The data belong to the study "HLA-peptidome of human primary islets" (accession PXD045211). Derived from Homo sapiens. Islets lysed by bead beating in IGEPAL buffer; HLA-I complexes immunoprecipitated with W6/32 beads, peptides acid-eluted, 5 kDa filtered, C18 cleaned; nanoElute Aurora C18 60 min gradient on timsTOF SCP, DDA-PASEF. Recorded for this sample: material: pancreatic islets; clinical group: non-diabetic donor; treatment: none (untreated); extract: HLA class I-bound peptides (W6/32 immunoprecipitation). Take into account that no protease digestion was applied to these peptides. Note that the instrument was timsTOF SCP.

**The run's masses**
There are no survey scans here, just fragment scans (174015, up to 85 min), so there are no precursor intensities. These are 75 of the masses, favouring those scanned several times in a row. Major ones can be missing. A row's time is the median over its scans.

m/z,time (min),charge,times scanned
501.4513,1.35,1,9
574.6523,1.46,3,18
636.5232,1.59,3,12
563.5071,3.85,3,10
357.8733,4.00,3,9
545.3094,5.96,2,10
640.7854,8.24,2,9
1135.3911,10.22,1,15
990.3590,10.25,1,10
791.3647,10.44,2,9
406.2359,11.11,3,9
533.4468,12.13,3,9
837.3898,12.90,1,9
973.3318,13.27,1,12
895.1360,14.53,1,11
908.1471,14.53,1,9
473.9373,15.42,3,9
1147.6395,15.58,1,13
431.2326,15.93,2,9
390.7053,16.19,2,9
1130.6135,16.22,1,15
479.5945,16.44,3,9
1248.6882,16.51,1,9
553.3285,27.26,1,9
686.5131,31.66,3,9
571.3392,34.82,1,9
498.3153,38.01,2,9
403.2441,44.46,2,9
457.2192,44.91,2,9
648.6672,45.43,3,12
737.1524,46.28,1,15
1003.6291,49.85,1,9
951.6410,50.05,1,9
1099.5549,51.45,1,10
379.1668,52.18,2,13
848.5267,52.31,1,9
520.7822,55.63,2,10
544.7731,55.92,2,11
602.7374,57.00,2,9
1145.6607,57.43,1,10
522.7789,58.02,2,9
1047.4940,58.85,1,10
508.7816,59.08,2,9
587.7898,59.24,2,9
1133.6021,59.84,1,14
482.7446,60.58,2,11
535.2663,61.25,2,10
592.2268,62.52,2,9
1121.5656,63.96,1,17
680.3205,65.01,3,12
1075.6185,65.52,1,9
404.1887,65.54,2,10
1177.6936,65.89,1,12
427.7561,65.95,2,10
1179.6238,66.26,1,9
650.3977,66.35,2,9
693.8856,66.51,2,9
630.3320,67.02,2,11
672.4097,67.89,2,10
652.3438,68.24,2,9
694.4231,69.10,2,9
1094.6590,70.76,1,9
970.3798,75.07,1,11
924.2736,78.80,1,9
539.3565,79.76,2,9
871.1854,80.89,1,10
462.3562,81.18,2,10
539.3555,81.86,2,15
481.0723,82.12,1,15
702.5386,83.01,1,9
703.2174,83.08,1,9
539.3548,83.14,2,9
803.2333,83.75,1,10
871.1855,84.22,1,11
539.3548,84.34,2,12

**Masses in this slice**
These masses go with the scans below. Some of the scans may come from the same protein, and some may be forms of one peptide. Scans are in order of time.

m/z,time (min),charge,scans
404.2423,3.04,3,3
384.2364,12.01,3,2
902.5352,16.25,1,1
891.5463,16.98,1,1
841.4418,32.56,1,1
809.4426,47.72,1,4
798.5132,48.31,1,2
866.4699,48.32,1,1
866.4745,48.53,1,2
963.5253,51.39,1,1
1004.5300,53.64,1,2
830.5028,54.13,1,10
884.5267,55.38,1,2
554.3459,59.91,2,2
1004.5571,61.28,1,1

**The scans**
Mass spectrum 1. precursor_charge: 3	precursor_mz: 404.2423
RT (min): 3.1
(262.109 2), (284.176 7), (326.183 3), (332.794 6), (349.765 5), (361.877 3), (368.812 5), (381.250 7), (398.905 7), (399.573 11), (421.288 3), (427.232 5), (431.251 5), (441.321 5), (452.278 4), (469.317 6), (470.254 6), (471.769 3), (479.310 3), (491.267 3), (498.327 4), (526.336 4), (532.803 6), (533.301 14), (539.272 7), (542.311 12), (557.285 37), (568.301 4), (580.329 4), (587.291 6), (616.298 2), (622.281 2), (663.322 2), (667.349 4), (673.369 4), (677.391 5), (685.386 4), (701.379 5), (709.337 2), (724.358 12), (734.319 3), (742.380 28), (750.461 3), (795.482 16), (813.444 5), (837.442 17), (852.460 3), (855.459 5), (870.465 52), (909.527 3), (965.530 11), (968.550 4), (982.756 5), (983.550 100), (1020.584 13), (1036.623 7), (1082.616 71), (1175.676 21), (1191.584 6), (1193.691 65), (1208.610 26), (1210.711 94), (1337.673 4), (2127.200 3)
Best candidate: KVIGAGKSWHK - 99%
Explained peaks:
m/z 284.176: y2
m/z 381.250: b4-NH3
m/z 441.321: a5
m/z 469.317: b5
m/z 470.254: y3
m/z 526.336: b6
m/z 532.803: b10^2+
m/z 533.301: y10-NH3^2+
m/z 539.272: y4-H2O
m/z 557.285: y4
m/z 685.386: y5
m/z 813.444: y7
m/z 852.460: y8-H2O
m/z 870.465: y8
m/z 909.527: b9-H2O
m/z 965.530: y9-H2O
m/z 983.550: y9
m/z 1082.616: y10
m/z 1210.711: precursor

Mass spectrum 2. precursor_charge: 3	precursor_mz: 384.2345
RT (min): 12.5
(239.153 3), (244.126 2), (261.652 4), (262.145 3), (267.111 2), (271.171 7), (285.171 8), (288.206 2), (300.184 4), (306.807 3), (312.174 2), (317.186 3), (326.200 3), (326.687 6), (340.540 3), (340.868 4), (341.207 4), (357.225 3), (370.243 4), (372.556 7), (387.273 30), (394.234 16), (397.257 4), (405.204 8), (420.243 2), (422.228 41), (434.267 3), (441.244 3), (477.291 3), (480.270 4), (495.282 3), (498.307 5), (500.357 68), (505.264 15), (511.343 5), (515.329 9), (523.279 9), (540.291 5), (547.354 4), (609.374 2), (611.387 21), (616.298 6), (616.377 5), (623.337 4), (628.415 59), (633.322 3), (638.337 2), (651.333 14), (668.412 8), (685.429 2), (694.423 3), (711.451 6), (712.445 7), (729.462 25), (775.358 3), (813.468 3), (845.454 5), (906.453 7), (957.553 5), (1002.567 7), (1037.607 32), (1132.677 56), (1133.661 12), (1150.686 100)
Best candidate: RQHTQIVRL - 99%
Explained peaks:
m/z 262.145: b4^2+
m/z 271.171: y2-NH3
m/z 285.171: b2
m/z 288.206: y2
m/z 370.243: y3-NH3
m/z 387.273: y3
m/z 394.234: a3
m/z 405.204: b3-NH3
m/z 422.228: b3
m/z 495.282: a4
m/z 500.357: y4
m/z 505.264: b4-H2O
m/z 523.279: b4
m/z 611.387: y5-NH3
m/z 623.337: a5
m/z 628.415: y5
m/z 633.322: b5-H2O
m/z 651.333: b5
m/z 711.451: y6-H2O
m/z 712.445: y6-NH3
m/z 729.462: y6
m/z 1002.567: b8-NH3
m/z 1150.686: precursor

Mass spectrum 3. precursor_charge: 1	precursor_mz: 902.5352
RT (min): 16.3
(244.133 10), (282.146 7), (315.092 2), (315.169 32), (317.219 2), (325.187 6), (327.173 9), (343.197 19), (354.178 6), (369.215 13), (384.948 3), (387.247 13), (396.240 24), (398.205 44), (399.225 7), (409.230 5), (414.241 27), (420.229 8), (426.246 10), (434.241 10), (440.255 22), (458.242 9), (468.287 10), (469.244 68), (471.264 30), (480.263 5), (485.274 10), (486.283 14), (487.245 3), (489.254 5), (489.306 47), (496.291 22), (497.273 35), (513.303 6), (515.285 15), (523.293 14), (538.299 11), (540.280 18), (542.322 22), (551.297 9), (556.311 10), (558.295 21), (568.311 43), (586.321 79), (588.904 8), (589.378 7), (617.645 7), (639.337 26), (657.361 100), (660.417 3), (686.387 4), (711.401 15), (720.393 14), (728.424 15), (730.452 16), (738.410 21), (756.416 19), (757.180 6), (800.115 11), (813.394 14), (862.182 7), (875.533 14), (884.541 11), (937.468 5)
Best candidate: ATAAVTAAVK - 99%
Explained peaks:
m/z 244.133: b3
m/z 315.169: b4
m/z 317.219: y3
m/z 343.197: int. TAAV
m/z 414.241: b5
m/z 489.306: y5
m/z 497.273: b6-H2O
m/z 515.285: b6
m/z 568.311: b7-H2O
m/z 586.321: b7
m/z 639.337: b8-H2O
m/z 657.361: b8
m/z 728.424: a9
m/z 730.452: y8
m/z 738.410: b9-H2O
m/z 756.416: b9
m/z 884.541: precursor-H2O

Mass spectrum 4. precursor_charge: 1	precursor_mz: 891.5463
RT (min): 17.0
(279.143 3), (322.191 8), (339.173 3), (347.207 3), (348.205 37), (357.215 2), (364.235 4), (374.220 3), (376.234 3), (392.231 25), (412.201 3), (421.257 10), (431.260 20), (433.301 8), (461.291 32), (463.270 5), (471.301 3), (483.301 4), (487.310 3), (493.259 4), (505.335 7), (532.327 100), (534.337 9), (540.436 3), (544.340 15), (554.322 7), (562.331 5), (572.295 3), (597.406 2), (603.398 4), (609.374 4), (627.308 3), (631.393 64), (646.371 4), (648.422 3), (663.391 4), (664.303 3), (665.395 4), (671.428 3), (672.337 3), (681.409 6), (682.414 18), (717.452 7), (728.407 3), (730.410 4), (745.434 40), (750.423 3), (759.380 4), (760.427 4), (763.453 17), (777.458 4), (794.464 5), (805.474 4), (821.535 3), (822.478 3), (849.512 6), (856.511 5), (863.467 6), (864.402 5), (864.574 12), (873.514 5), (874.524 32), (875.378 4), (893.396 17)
Best candidate: PLHIAVNK - 99%
Explained peaks:
m/z 322.191: int. HIA
m/z 348.205: b3
m/z 364.235: int. LHI
m/z 421.257: int. HIAV
m/z 431.260: y4
m/z 461.291: b4
m/z 532.327: b5
m/z 544.340: y5
m/z 603.398: a6
m/z 631.393: b6
m/z 681.409: y6
m/z 728.407: b7-NH3
m/z 745.434: b7
m/z 777.458: y7-NH3
m/z 794.464: y7
m/z 873.514: precursor-H2O
m/z 874.524: precursor-NH3

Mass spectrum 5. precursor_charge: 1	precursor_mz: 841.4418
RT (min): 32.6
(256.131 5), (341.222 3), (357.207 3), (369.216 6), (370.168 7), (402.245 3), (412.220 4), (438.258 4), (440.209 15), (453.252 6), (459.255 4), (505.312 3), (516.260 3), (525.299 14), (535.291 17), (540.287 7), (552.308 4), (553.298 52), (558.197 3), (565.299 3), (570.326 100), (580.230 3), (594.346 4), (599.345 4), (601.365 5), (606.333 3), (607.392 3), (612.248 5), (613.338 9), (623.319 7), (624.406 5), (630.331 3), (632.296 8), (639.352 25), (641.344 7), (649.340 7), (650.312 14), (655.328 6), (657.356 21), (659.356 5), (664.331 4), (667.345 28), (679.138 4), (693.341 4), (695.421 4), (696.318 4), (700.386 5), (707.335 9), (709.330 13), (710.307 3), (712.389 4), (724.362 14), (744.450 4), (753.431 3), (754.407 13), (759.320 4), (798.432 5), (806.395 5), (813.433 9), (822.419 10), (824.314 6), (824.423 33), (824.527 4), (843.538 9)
Best candidate: SPSPALNGV - 99%
Explained peaks:
m/z 256.131: int. SPA
m/z 369.216: int. SPAL
m/z 412.220: a5
m/z 440.209: b5
m/z 453.252: int. PALNG
m/z 525.299: a6
m/z 535.291: b6-H2O
m/z 553.298: b6
m/z 570.326: y6
m/z 639.352: y7-H2O
m/z 649.340: b7-H2O
m/z 650.312: b7-NH3
m/z 657.356: y7
m/z 667.345: b7
m/z 707.335: b8-NH3
m/z 724.362: b8
m/z 754.407: y8
m/z 824.423: precursor-NH3

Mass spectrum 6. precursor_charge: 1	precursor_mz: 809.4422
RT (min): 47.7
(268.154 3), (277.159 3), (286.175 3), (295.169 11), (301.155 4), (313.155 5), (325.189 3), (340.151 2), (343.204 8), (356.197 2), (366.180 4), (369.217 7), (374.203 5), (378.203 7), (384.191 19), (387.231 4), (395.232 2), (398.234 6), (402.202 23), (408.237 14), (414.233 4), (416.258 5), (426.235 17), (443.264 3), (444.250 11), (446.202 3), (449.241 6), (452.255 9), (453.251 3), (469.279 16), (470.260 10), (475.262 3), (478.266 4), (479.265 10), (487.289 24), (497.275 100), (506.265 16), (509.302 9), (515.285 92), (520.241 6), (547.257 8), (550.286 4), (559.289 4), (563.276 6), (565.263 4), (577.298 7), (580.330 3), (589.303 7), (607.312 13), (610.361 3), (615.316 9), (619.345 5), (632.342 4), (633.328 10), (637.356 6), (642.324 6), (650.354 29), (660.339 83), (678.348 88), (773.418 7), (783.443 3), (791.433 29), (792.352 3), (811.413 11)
Best candidate: ATGATLYL - 75%; else DKGTLYI - 25%
The evidence is split between these peptides.
Explained peaks under the best match:
m/z 277.159: y2-H2O
m/z 286.175: int. ATL
m/z 295.169: y2
m/z 301.155: b4
m/z 343.204: int. GATL
m/z 374.203: a5
m/z 378.203: int. TLY
m/z 384.191: b5-H2O
m/z 402.202: b5
m/z 449.241: int. ATLY
m/z 487.289: a6
m/z 497.275: b6-H2O
m/z 509.302: y4
m/z 515.285: b6
m/z 580.330: y5
m/z 619.345: y6-H2O
m/z 637.356: y6
m/z 650.354: a7
m/z 660.339: b7-H2O
m/z 678.348: b7
m/z 791.433: precursor-H2O

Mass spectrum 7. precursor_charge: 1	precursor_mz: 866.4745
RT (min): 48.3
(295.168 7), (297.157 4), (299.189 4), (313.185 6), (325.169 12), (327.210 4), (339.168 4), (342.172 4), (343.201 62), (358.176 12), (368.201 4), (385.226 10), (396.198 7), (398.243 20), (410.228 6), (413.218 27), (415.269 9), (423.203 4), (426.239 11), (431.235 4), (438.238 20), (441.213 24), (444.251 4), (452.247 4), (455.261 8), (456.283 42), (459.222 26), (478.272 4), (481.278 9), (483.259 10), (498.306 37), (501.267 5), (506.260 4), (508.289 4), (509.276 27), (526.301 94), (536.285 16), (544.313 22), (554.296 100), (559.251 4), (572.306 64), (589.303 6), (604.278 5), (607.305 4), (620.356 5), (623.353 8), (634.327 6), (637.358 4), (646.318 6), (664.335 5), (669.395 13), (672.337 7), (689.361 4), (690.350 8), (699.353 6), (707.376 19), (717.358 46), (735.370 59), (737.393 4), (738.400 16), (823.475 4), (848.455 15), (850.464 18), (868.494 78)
Best candidate: GATGATLYL - 80%; else KNDTIYI - 20%
The evidence is split between these peptides.
Explained peaks under the best match:
m/z 295.168: y2
m/z 343.201: int. GATL
m/z 358.176: b5
m/z 441.213: b6-H2O
m/z 459.222: b6
m/z 544.313: a7
m/z 554.296: b7-H2O
m/z 572.306: b7
m/z 637.358: y6
m/z 707.376: a8
m/z 717.358: b8-H2O
m/z 735.370: b8
m/z 738.400: y7
m/z 848.455: precursor-H2O

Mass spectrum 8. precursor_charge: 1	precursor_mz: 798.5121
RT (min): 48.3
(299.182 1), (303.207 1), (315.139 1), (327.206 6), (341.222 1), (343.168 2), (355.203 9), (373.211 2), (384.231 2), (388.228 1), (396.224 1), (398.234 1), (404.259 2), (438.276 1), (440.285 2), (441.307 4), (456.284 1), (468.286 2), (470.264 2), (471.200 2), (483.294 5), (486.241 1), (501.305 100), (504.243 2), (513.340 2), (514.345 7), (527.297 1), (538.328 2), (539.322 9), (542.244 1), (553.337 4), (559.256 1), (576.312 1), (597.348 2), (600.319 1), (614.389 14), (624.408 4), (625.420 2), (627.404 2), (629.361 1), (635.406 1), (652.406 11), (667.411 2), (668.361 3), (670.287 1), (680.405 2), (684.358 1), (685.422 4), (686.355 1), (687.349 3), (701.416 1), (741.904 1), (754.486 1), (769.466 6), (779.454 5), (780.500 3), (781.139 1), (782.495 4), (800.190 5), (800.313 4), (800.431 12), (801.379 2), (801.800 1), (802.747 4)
Best candidate: IAIPTGVK - 99%
Explained peaks:
m/z 303.207: y3
m/z 355.203: int. PTGV
m/z 483.294: y5-H2O
m/z 501.305: y5
m/z 553.337: b6
m/z 614.389: y6
m/z 624.408: a7
m/z 625.420: a7 isotope
m/z 652.406: b7
m/z 667.411: y7-H2O
m/z 685.422: y7
m/z 780.500: precursor-H2O

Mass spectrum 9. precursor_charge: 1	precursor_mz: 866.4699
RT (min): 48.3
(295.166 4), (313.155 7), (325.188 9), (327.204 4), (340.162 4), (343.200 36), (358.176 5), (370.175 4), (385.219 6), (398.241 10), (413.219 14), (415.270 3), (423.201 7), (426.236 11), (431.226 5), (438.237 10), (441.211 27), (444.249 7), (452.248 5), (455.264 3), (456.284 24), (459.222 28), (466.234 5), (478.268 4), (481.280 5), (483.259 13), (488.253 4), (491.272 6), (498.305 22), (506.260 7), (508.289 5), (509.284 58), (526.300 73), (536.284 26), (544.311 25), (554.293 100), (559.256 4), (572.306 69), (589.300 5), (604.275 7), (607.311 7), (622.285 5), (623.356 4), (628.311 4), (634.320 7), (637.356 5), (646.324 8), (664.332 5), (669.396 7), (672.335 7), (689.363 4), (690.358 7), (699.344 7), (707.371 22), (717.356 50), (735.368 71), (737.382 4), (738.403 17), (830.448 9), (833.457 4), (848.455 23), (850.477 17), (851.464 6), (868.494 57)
Best candidate: GATGATLYL - 99%
Explained peaks:
m/z 295.166: y2
m/z 340.162: b5-H2O
m/z 343.200: int. GATL
m/z 358.176: b5
m/z 431.226: a6
m/z 441.211: b6-H2O
m/z 459.222: b6
m/z 544.311: a7
m/z 554.293: b7-H2O
m/z 572.306: b7
m/z 637.356: y6
m/z 707.371: a8
m/z 717.356: b8-H2O
m/z 735.368: b8
m/z 738.403: y7
m/z 848.455: precursor-H2O

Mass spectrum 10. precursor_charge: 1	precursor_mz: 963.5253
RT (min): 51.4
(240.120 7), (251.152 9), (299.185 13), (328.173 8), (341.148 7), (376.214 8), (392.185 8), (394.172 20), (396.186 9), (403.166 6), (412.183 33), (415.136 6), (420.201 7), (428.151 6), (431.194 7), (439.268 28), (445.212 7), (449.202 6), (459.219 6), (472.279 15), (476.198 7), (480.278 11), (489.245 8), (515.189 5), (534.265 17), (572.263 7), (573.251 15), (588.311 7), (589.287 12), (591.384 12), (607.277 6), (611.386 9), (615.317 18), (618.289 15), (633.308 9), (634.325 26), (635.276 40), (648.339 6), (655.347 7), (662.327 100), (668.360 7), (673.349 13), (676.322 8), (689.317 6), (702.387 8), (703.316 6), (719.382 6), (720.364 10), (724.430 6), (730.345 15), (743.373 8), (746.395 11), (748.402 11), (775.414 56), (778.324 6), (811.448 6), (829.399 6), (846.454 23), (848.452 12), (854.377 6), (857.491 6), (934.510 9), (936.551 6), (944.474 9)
Best candidate: [Gln->pyro-Glu]-QQTALHLAV - 99%
Explained peaks:
m/z 341.148: b3
m/z 394.172: b4-H2O
m/z 412.183: b4
m/z 439.268: y4
m/z 634.325: a6
m/z 662.327: b6
m/z 724.430: y7
m/z 775.414: b7
m/z 846.454: b8

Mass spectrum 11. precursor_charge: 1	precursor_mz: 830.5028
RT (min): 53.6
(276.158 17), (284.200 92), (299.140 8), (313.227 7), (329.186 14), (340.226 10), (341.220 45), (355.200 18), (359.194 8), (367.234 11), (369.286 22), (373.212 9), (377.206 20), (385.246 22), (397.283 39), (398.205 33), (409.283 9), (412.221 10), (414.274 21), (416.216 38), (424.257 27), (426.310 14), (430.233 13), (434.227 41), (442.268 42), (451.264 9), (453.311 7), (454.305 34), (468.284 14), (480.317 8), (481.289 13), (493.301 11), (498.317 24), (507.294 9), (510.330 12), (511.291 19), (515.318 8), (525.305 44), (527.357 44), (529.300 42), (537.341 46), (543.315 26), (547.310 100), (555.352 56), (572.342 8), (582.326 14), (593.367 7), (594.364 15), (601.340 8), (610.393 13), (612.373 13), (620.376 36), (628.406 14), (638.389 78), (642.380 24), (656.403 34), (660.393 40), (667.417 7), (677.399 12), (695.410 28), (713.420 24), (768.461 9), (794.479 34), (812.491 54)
Best candidate: GLLIGTTGV - 95%
Explained peaks:
m/z 276.158: y3
m/z 284.200: b3
m/z 359.194: y4-H2O
m/z 369.286: a4
m/z 373.212: int. IGTT
m/z 377.206: y4
m/z 385.246: int. LIGT
m/z 397.283: b4
m/z 416.216: y5-H2O
m/z 426.310: a5
m/z 434.227: y5
m/z 454.305: b5
m/z 527.357: a6
m/z 529.300: y6-H2O
m/z 537.341: b6-H2O
m/z 547.310: y6
m/z 555.352: b6
m/z 628.406: a7
m/z 638.389: b7-H2O
m/z 642.380: y7-H2O
m/z 656.403: b7
m/z 660.393: y7
m/z 695.410: b8-H2O
m/z 713.420: b8
m/z 812.491: precursor-H2O

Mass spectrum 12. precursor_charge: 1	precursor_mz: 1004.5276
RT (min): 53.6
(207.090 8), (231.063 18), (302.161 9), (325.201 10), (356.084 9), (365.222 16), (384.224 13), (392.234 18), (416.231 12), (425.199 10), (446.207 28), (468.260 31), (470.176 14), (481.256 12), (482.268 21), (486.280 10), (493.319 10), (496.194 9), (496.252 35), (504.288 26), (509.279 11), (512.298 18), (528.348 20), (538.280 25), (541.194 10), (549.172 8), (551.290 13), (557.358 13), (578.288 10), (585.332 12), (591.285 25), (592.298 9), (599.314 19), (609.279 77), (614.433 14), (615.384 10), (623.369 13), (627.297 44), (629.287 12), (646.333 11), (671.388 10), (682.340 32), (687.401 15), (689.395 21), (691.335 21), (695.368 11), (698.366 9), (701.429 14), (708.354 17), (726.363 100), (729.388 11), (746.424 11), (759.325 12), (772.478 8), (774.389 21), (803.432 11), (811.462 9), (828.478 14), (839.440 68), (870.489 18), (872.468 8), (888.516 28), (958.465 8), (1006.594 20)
Best candidate: STLGHMVLF - 95%
Explained peaks:
m/z 302.161: b3
m/z 425.199: int. GHMV
m/z 468.260: a5
m/z 481.256: int. HMVL
m/z 496.252: b5
m/z 509.279: y4
m/z 609.279: b6-H2O
m/z 627.297: b6
m/z 646.333: y5
m/z 698.366: a7
m/z 708.354: b7-H2O
m/z 726.363: b7
m/z 839.440: b8

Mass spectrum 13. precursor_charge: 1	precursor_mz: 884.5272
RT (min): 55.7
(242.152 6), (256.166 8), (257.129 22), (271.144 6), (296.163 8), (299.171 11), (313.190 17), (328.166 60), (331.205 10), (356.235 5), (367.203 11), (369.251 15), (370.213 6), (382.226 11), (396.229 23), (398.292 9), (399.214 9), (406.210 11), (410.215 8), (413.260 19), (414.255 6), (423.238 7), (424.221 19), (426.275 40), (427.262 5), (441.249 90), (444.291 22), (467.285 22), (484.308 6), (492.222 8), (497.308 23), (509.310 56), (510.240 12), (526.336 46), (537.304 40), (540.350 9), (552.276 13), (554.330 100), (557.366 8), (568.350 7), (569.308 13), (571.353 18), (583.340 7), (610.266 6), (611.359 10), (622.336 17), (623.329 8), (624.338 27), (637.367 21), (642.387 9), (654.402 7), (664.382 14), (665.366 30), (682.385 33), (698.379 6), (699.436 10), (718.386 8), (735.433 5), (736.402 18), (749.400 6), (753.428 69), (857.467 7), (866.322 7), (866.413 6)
Best candidate: GQAALLQAL - 98%
Explained peaks:
m/z 242.152: int. LQ
m/z 256.166: int. AAL
m/z 257.129: b3
m/z 271.144: int. QAA
m/z 313.190: y3-H2O
m/z 328.166: b4
m/z 331.205: y3
m/z 369.251: int. AALL
m/z 423.238: b5-H2O
m/z 424.221: b5-NH3
m/z 426.275: y4-H2O
m/z 427.262: y4-NH3
m/z 441.249: b5
m/z 444.291: y4
m/z 526.336: a6
m/z 537.304: b6-NH3
m/z 540.350: y5-NH3
m/z 554.330: b6
m/z 557.366: y5
m/z 611.359: y6-NH3
m/z 654.402: a7
m/z 664.382: b7-H2O
m/z 665.366: b7-NH3
m/z 682.385: b7
m/z 699.436: y7
m/z 735.433: b8-H2O
m/z 736.402: b8-NH3
m/z 753.428: b8

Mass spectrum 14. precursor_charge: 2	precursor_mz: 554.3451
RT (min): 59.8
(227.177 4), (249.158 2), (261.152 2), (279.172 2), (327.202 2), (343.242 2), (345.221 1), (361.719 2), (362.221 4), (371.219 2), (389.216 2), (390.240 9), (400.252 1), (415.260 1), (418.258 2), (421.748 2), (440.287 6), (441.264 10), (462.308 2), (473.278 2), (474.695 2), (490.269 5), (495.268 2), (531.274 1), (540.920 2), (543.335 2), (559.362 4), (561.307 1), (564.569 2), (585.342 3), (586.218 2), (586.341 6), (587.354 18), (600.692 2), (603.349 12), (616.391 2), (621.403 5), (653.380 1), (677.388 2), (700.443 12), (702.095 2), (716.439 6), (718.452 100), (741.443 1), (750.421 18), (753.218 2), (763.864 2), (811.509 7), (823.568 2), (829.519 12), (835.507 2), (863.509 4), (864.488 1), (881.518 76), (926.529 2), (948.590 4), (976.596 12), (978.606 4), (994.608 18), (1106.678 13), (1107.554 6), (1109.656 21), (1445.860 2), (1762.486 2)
Best candidate: ILYPKTLFL - 99%
Explained peaks:
m/z 227.177: b2
m/z 279.172: y2
m/z 327.202: int. PKT
m/z 343.242: int. KTL
m/z 389.216: int. YPK
m/z 390.240: b3
m/z 415.260: b7^2+
m/z 440.287: int. PKTL
m/z 441.264: y7^2+
m/z 490.269: int. YPKT
m/z 587.354: int. PKTLF
m/z 621.403: y5
m/z 700.443: y6-H2O
m/z 716.439: b6
m/z 718.452: y6
m/z 811.509: b7-H2O
m/z 829.519: b7
m/z 863.509: y7-H2O
m/z 864.488: y7-NH3
m/z 881.518: y7
m/z 948.590: a8
m/z 976.596: b8
m/z 994.608: y8

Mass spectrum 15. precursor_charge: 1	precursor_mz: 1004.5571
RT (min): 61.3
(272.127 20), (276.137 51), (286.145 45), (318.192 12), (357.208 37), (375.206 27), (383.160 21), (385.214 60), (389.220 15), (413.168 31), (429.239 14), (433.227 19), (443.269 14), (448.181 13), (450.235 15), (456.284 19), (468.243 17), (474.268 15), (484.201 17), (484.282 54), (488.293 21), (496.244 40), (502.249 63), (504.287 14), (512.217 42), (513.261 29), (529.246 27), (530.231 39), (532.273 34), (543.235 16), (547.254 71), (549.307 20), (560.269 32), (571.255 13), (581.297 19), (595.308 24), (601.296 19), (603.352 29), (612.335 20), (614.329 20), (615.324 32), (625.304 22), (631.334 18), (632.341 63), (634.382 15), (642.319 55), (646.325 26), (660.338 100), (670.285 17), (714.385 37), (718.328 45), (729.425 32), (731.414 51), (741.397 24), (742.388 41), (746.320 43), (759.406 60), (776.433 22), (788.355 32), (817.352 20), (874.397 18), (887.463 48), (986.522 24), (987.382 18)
Best candidate: FQVGDLVQV - 99%
Explained peaks:
m/z 272.127: int. VGD
m/z 276.137: b2
m/z 286.145: int. GDL
m/z 375.206: b3
m/z 385.214: int. VGDL
m/z 529.246: b5-H2O
m/z 530.231: b5-NH3
m/z 547.254: b5
m/z 612.335: y6-H2O
m/z 632.341: a6
m/z 642.319: b6-H2O
m/z 660.338: b6
m/z 729.425: y7
m/z 731.414: a7
m/z 741.397: b7-H2O
m/z 742.388: b7-NH3
m/z 759.406: b7
m/z 887.463: b8
m/z 986.522: precursor-H2O

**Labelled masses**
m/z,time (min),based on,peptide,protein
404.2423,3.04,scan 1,KVIGAGKSWHK,CSRP1
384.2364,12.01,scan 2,RQHTQIVRL,MIB1
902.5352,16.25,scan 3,ATAAVTAAVK,REEP3
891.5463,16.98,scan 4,PLHIAVNK,MIB1
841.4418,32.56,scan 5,SPSPALNGV,SOCS6
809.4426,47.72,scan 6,ATGATLYL (uncertain),"NDUFA4, if the peptide is right"
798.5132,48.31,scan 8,IAIPTGVK,MT-CO1
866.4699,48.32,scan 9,GATGATLYL,NDUFA4
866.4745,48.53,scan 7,GATGATLYL (uncertain),"NDUFA4, if the peptide is right"
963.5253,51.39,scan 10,[Gln->pyro-Glu]-QQTALHLAV,MIB1
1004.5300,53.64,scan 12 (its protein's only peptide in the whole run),STLGHMVLF,CYB5R3 (rests on one peptide)
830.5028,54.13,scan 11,GLLIGTTGV,SOCS6
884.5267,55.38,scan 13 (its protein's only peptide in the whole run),GQAALLQAL,HGH1 (rests on one peptide)
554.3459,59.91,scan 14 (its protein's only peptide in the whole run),ILYPKTLFL,PPP3CA (rests on one peptide)
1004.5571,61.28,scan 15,FQVGDLVQV,MIB1

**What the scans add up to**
- Scans 2, 4, 10 and 15: 4 peptides of E3 ubiquitin-protein ligase MIB1 (MIB1, Q86YT6). These scans cover residues 333-341, 533-540, 666-674 and 676-684 of its 1006 residues.
- Scans 5 and 11: 2 peptides of Suppressor of cytokine signaling 6 (SOCS6, O14544). These scans cover residues 163-171 and 287-295 of its 535 residues.